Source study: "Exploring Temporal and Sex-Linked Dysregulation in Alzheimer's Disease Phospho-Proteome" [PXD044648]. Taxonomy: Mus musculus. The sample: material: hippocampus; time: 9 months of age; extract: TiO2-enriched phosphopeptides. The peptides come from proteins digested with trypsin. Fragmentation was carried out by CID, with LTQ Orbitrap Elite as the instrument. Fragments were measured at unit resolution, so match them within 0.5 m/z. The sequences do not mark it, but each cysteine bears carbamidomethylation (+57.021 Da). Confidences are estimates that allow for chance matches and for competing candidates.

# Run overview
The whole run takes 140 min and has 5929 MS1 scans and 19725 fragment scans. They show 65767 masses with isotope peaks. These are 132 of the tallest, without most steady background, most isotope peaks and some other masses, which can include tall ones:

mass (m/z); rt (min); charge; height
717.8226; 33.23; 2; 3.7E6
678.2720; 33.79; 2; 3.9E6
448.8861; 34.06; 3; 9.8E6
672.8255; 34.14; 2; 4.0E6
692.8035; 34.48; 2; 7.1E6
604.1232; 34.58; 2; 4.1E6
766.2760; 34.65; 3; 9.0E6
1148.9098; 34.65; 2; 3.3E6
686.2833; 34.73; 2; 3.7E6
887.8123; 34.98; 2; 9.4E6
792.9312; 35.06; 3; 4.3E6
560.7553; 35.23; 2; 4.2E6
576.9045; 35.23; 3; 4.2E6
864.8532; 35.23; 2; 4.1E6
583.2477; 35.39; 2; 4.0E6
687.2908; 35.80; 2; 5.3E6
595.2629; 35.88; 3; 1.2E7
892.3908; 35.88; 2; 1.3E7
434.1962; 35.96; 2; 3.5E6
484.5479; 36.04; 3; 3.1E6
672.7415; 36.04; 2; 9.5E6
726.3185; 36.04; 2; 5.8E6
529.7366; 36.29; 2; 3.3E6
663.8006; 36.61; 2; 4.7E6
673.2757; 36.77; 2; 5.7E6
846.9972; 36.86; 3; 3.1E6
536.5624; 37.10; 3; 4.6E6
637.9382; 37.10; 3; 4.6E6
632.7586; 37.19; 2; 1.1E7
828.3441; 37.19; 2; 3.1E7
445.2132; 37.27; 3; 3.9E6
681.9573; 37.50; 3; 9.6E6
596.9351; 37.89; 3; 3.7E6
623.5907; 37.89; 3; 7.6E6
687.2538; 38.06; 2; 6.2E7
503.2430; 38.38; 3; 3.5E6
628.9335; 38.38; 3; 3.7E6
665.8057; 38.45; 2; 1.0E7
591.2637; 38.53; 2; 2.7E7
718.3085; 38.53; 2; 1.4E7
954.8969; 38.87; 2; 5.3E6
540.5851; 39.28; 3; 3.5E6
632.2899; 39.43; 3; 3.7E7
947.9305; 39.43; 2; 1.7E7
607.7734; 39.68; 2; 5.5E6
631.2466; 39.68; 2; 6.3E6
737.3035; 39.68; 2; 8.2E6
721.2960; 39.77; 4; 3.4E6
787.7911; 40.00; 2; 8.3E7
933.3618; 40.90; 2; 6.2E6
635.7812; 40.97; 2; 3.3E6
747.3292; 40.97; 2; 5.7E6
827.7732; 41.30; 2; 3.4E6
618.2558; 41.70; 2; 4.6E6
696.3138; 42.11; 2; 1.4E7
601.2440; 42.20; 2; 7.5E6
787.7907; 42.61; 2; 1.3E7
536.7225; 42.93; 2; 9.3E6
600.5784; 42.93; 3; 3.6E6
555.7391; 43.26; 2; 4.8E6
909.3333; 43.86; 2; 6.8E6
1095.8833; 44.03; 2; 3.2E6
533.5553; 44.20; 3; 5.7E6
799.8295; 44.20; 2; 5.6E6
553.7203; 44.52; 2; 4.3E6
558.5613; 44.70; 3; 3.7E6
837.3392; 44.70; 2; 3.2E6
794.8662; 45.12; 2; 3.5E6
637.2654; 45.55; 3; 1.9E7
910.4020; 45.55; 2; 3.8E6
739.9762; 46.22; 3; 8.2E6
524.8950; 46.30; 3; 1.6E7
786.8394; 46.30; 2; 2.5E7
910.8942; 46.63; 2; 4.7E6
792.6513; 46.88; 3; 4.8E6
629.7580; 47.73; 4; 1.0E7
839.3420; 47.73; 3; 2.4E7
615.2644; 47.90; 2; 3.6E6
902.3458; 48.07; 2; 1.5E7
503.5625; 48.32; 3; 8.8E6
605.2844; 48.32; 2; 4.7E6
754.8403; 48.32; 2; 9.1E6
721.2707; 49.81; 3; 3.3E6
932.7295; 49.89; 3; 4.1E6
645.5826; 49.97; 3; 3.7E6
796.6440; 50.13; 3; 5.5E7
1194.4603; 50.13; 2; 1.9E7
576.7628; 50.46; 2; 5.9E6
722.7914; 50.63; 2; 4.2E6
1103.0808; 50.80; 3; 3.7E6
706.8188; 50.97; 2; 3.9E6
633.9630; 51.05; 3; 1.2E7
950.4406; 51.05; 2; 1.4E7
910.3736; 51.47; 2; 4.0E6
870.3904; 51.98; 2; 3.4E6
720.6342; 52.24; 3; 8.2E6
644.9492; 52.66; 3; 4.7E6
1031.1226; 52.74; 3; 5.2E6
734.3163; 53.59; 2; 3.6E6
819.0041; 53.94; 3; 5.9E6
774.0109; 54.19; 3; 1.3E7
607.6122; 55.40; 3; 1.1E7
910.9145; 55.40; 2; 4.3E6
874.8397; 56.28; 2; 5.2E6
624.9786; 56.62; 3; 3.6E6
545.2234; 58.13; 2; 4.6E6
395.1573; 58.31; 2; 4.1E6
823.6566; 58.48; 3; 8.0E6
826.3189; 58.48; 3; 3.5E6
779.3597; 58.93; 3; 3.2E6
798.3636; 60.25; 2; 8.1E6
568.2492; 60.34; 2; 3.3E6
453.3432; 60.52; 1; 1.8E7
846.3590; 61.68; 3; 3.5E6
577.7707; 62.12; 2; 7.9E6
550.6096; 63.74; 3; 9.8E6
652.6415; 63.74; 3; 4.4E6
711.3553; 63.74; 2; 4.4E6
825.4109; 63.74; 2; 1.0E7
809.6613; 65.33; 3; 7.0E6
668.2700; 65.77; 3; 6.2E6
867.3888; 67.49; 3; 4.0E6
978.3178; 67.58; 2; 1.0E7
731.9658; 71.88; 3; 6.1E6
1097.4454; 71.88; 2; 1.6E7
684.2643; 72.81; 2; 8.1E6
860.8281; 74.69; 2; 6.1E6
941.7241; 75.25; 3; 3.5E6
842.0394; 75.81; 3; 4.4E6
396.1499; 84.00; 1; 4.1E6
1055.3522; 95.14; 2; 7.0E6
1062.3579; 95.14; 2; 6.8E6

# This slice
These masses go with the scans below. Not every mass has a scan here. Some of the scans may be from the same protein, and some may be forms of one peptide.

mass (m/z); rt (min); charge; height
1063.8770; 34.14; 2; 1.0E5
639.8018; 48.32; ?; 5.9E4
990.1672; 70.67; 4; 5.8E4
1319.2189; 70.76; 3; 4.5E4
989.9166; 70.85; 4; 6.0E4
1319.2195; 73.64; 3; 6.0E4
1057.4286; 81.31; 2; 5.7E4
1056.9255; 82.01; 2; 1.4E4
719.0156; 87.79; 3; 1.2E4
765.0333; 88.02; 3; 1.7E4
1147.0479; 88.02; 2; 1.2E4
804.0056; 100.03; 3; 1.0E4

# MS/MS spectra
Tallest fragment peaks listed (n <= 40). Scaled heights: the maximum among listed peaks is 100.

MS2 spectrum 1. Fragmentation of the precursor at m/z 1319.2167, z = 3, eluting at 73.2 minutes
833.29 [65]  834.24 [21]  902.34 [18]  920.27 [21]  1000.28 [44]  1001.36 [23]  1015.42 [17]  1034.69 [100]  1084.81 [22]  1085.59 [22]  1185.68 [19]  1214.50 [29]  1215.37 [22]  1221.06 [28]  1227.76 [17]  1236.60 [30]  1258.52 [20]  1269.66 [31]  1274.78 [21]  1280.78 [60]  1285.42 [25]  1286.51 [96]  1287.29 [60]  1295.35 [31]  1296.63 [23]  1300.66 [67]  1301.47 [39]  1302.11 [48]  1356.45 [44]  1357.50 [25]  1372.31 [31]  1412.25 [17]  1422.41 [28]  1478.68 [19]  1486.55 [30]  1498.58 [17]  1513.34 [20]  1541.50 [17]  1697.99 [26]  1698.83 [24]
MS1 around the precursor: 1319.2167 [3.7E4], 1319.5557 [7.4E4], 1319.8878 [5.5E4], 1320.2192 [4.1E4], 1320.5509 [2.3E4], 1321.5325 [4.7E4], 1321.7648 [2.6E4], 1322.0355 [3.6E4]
Plausible peptides:
* APS[Phospho]PEPPTEEVAAETNSTPDDLEAQDALS[Phospho]PETTEEK (0.80)
* APSPEPPT[Phospho]EEVAAETNSTPDDLEAQDALS[Phospho]PETTEEK (0.05)
Interpreted peaks (first sequence): y7 (833.29) | y8 (1000.28) | y13 (1498.58) | y18++ (1034.69) | y19++ (1084.81) | y21++ (1185.68) | y23++ (1300.66) | y31++ (1697.99) | b11 (1214.50) | b12 (1285.42) | b13 (1356.45) | b27++ (1422.41) | b28++ (1478.68) | y8-H3PO4 (902.34) | y9-H3PO4 (1015.42) | y26-H2O++ (1412.25) | b13-H3PO4 (1258.52) | b29-H3PO4++ (1513.34) | p-H3PO4+++ (1286.51) | y7 isotope (834.24) | y8 isotope (1001.36) | b11 isotope (1215.37) | b13 isotope (1357.50)

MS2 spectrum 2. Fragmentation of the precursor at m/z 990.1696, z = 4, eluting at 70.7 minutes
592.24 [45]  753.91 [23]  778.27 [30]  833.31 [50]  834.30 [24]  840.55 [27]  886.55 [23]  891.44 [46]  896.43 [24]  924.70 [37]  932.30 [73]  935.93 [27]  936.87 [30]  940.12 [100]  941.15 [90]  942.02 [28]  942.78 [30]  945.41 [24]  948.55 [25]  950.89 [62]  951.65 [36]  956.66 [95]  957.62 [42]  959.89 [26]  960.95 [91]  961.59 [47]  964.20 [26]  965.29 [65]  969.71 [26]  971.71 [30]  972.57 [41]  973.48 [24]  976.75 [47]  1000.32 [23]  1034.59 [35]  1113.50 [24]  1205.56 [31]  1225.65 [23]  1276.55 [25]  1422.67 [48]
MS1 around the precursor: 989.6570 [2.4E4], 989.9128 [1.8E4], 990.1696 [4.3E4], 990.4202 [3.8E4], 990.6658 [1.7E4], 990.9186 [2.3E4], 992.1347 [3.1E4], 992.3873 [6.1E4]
Plausible peptides:
* APSPEPPTEEVAAETNST[Phospho]PDDLEAQDALS[Phospho]PETTEEK at M+2 (0.30)
* APSPEPPTEEVAAETNS[Phospho]TPDDLEAQDALS[Phospho]PETTEEK at M+2 (0.15)
* APSPEPPTEEVAAETN[Deamidated]S[Phospho]TPDDLEAQDALS[Phospho]PETTEEK at M+1 (0.05)
Interpreted peaks (first sequence): y7 (833.31) | y8 (1000.32) | y9 (1113.50) | y18++ (1034.59) | y21++ (1225.65) | b12 (1205.56) | b13 (1276.55) | b15++ (753.91) | b18-H2O++ (935.93) | p-H3PO4++++ (965.29) | y7 isotope (834.30)

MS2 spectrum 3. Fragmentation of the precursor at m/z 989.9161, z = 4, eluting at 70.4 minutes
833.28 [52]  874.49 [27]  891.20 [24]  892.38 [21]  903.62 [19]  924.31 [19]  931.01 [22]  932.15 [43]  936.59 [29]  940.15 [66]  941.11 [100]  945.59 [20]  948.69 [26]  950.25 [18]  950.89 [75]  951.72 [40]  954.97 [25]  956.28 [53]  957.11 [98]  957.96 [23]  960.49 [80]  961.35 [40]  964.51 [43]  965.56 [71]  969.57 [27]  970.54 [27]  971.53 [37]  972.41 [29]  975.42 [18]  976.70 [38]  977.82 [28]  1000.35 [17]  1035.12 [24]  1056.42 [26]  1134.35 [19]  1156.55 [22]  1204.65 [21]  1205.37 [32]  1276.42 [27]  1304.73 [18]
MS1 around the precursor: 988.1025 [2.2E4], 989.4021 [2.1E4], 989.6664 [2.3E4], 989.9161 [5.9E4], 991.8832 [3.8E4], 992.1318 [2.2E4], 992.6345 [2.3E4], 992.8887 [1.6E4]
Plausible peptides:
* APSPEPPTEEVAAETNST[Phospho]PDDLEAQDALS[Phospho]PETTEEK at M+1 (0.25)
* APSPEPPTEEVAAETNS[Phospho]TPDDLEAQDALS[Phospho]PETTEEK at M+1 (0.15)
* APSPEPPTEEVAAET[Phospho]NSTPDDLEAQDALS[Phospho]PETTEEK at M+1 (0.05)
Interpreted peaks (first sequence): y7 (833.28) | y8 (1000.35) | b11 (1134.35) | b12 (1205.37) | b13 (1276.42) | p-H3PO4++++ (965.56)

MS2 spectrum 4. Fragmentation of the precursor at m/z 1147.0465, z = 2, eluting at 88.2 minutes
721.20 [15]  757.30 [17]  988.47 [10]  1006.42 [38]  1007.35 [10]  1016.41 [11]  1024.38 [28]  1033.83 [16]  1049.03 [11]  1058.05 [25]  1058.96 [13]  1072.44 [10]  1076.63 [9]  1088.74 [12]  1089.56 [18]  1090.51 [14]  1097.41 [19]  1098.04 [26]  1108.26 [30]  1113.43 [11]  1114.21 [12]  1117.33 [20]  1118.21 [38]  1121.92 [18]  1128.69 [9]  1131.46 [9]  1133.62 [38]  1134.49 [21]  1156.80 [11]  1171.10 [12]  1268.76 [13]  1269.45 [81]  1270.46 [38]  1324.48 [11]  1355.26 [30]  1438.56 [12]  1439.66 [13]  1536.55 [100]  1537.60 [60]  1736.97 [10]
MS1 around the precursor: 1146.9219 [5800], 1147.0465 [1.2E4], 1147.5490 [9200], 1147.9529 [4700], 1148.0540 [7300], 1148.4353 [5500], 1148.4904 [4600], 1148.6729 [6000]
Plausible peptides:
* EAGALDSLPGIPLATSS[Phospho]EDLEK (0.35)
* EAGALDSLPGIPLATS[Phospho]SEDLEK (0.30)
* EAGALDSLPGIPLAT[Phospho]SSEDLEK (0.25)
Interpreted peaks (first sequence): y8 (988.47) | y11 (1269.45) | y13 (1439.66) | y14 (1536.55) | y16 (1736.97) | b8 (757.30) | b11 (1024.38) | y14-H3PO4 (1438.56) | b11-H2O (1006.42) | p-H3PO4++ (1098.04) | b11-H2O isotope (1007.35) | y11 isotope (1270.46) | y14 isotope (1537.60)

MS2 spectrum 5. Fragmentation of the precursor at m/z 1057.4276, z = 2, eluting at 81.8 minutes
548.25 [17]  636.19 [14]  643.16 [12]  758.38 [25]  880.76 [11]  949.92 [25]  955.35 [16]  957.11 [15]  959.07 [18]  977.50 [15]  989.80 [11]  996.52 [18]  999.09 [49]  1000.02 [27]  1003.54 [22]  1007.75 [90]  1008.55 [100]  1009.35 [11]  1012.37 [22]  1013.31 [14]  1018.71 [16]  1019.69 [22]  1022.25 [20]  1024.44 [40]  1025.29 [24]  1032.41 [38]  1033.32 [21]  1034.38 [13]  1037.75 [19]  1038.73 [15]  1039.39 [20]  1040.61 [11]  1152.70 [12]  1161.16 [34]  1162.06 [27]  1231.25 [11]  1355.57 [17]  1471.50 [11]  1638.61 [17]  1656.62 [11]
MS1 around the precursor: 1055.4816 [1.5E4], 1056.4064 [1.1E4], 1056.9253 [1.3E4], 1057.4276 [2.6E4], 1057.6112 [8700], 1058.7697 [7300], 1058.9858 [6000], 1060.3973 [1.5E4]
Plausible peptides:
* DLYRPLS[Phospho]SDDLDSVGDS[Phospho]V at M+1 (0.20)
* DLYRPLSS[Phospho]DDLDSVGDS[Phospho]V at M+1 (0.10)
* DLYRPLS[Phospho]S[Phospho]DDLDSVGDSV at M+1 (0.10)
* DLYRPLSSDDLDS[Phospho]VGDS[Phospho]V at M+1 (0.10)
Interpreted peaks (first sequence): y6 (643.16) | b4 (548.25) | b6 (758.38) | b8 (1012.37) | b11 (1355.57) | b14 (1656.62) | y10-H3PO4 (1003.54) | b14-H2O (1638.61) | p-H3PO4++ (1007.75) | b8 isotope (1013.31)

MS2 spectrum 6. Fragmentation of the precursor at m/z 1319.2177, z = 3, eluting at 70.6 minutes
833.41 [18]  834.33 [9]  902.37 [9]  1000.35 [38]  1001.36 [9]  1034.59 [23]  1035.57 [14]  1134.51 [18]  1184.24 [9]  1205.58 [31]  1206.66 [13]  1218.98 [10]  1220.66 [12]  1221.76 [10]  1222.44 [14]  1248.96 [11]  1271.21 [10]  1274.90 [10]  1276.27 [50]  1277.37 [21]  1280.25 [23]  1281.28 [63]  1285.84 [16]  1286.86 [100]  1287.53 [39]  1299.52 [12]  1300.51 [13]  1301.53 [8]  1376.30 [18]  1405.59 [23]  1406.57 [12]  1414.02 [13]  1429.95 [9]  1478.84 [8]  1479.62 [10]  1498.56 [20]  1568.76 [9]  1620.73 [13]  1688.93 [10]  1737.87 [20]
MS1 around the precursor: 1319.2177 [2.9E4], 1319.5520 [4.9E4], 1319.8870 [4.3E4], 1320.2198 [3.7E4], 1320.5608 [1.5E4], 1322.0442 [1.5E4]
Plausible peptides:
* APSPEPPTEEVAAETNST[Phospho]PDDLEAQDALS[Phospho]PETTEEK (0.50)
* APSPEPPTEEVAAETNS[Phospho]TPDDLEAQDALS[Phospho]PETTEEK (0.25)
* APSPEPPTEEVAAET[Phospho]NSTPDDLEAQDALS[Phospho]PETTEEK (0.05)
Interpreted peaks (first sequence): y7 (833.41) | y8 (1000.35) | y11 (1299.52) | y13 (1498.56) | y18++ (1034.59) | y22++ (1276.27) | y24++ (1376.30) | y31++ (1737.87) | b11 (1134.51) | b12 (1205.58) | b14 (1405.59) | b16 (1620.73) | b28++ (1478.84) | y8-H3PO4 (902.37) | b23-H2O++ (1220.66) | b25-H3PO4++ (1280.25) | b28-H3PO4++ (1429.95) | y31-H3PO4++ or y30++ (1688.93) | p-H3PO4+++ (1286.86) | y7 isotope (834.33) | y8 isotope (1001.36) | b12 isotope (1206.66) | b14 isotope (1406.57)

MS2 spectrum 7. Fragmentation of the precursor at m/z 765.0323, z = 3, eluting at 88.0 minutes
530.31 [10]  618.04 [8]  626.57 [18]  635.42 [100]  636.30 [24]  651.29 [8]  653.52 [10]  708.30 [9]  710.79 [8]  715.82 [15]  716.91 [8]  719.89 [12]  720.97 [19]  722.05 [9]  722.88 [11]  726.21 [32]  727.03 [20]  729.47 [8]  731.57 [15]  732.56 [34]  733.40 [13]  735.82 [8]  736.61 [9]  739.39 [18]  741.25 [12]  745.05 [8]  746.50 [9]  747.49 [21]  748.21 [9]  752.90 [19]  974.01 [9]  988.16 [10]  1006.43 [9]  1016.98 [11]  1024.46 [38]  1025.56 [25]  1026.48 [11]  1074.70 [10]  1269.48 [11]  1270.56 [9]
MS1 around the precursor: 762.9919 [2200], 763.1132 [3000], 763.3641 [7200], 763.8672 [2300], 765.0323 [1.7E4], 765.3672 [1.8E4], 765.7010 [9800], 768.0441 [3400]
Plausible peptides:
* EAGALDSLPGIPLATSS[Phospho]EDLEK (0.40)
* EAGALDSLPGIPLATS[Phospho]SEDLEK (0.10)
* EAGALDSLPGIPLAT[Phospho]SSEDLEK (0.10)
Interpreted peaks (first sequence): y8 (988.16) | y9++ (530.31) | y11 (1269.48) | y11++ (635.42) | b11 (1024.46) | b13++ (618.04) | b14++ (653.52) | b16++ (747.49) | b8-H2O (739.39) | b11-H2O (1006.43) | p-H3PO4+++ (732.56) | b11 isotope (1025.56) | y11 isotope (1270.56)

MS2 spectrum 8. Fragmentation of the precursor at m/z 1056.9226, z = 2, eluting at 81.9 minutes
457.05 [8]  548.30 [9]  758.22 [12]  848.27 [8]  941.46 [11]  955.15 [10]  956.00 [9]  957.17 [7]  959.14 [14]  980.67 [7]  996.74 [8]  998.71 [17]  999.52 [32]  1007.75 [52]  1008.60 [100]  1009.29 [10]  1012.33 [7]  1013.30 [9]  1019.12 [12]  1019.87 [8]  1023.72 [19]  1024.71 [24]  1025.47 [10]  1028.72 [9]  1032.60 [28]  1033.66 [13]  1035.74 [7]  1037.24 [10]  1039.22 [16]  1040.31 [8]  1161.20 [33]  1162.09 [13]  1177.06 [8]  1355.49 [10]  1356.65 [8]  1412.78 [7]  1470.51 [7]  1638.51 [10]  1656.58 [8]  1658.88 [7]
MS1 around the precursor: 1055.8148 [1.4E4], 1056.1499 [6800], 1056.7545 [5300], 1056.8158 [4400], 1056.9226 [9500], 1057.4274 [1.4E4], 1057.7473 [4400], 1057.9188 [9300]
Plausible peptides:
* DLYRPLS[Phospho]SDDLDS[Phospho]VGDSV (0.25)
* DLYRPLSS[Phospho]DDLDS[Phospho]VGDSV (0.20)
* DLYRPLS[Phospho]SDDLDSVGDS[Phospho]V (0.10)
* DLY[Phospho]RPLSSDDLDSVGDS[Phospho]V (0.10)
Interpreted peaks (first sequence): y7 (758.22) | y17++ (999.52) | b4 (548.30) | b8 (1012.33) | b12 (1470.51) | b16++ (955.15) | b14-H3PO4 (1638.51) | b15-H3PO4++ (848.27) | y12 or b11 (1355.49) | p-H3PO4++ (1007.75)

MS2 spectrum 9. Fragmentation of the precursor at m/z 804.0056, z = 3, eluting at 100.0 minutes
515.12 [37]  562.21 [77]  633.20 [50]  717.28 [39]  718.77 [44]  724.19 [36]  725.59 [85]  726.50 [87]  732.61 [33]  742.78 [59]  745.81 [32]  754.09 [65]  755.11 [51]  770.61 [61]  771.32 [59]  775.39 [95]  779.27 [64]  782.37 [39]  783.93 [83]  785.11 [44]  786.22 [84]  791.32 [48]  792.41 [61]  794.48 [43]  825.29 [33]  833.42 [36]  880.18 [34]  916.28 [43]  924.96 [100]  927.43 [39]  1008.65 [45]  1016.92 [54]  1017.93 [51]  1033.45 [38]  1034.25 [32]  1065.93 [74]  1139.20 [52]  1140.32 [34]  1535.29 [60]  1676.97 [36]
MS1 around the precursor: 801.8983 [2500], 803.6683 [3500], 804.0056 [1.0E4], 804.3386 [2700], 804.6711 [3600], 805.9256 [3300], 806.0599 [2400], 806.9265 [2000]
Plausible peptides: none found

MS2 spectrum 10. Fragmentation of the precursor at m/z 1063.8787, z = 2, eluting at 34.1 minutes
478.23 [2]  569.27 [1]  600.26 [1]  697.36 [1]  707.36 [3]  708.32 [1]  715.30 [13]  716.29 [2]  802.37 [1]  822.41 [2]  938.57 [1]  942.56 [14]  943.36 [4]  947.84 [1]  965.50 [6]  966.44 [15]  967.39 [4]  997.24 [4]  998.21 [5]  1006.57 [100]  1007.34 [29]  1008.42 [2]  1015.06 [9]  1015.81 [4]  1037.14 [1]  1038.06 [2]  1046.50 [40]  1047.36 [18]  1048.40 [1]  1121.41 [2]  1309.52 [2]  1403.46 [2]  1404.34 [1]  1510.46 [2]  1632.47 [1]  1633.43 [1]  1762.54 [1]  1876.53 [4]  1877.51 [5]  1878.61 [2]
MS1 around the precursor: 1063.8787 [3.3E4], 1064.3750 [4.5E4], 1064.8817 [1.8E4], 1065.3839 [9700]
Plausible peptides:
* QN[Deamidated]GSNDSDRYS[Phospho]DNDEDSK (0.75)
* QNGSN[Deamidated]DSDRYS[Phospho]DNDEDSK (0.05)
Interpreted peaks (first sequence): y4 (478.23) | y6 (707.36) | y7 (822.41) | y16++ (942.56) | b6-NH3 (600.26) | b16-NH3 (1876.53) | p-H3PO4++ (1015.06) | y6 isotope (708.32) | b16-NH3 isotope (1877.51)

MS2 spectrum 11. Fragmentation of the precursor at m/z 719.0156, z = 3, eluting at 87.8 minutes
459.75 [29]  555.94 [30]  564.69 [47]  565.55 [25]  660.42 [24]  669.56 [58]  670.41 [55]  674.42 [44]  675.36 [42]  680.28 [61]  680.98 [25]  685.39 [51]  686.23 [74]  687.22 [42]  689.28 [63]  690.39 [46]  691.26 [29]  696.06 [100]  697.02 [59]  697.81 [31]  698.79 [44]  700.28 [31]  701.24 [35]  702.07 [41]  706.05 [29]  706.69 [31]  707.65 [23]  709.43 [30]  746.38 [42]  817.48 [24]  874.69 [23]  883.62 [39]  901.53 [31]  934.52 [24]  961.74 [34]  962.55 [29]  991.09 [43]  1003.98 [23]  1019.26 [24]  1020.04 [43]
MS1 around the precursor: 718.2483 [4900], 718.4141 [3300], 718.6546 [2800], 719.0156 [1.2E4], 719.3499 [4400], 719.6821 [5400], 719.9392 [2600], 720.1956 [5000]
Plausible peptides:
* YLLSQSS[Phospho]PAPLTAAEEELR (0.65)
* YLLSQS[Phospho]SPAPLTAAEEELR (0.15)
* YLLS[Phospho]QSSPAPLTAAEEELR (0.10)
Interpreted peaks (first sequence): y6 (746.38) | y7 (817.48) | y8++ (459.75) | y10++ (564.69) | y16++ (883.62) | b17++ (934.52) | b18++ (991.09) | y10-H2O++ (555.94) | p-H3PO4+++ (686.23)

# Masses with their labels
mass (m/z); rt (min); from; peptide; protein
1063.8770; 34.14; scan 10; QN[Deamidated]GSNDSDRYS[Phospho]DNDEDSK (uncertain); Tmpo, if the peptide is right
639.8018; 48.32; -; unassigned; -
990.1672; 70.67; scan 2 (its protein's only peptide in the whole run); APSPEPPTEEVAAETNST[Phospho]PDDLEAQDALS[Phospho]PETTEEK at M+2 (only a guess); Nckipsd, if the peptide is right (rests on one peptide)
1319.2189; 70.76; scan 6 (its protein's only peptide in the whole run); APSPEPPTEEVAAETNST[Phospho]PDDLEAQDALS[Phospho]PETTEEK (site uncertain); Nckipsd (rests on one peptide)
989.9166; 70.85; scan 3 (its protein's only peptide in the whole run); APSPEPPTEEVAAETNST[Phospho]PDDLEAQDALS[Phospho]PETTEEK at M+1 (only a guess); Nckipsd, if the peptide is right (rests on one peptide)
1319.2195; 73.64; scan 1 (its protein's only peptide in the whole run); APS[Phospho]PEPPTEEVAAETNSTPDDLEAQDALS[Phospho]PETTEEK (site uncertain); Nckipsd (rests on one peptide)
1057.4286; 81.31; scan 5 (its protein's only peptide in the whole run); DLYRPLS[Phospho]SDDLDSVGDS[Phospho]V at M+1 (only a guess); Dclk1, if the peptide is right (rests on one peptide)
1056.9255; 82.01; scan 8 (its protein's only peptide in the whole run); DLYRPLS[Phospho]SDDLDS[Phospho]VGDSV (only a guess); Dclk1, if the peptide is right (rests on one peptide)
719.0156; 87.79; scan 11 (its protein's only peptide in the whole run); YLLSQSS[Phospho]PAPLTAAEEELR (site uncertain); Twf1 (rests on one peptide)
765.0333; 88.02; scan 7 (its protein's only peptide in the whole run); EAGALDSLPGIPLATSS[Phospho]EDLEK (only a guess); Gal, if the peptide is right (rests on one peptide)
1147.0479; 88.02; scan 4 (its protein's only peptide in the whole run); EAGALDSLPGIPLATSS[Phospho]EDLEK (site uncertain); Gal (rests on one peptide)
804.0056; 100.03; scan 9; unassigned; -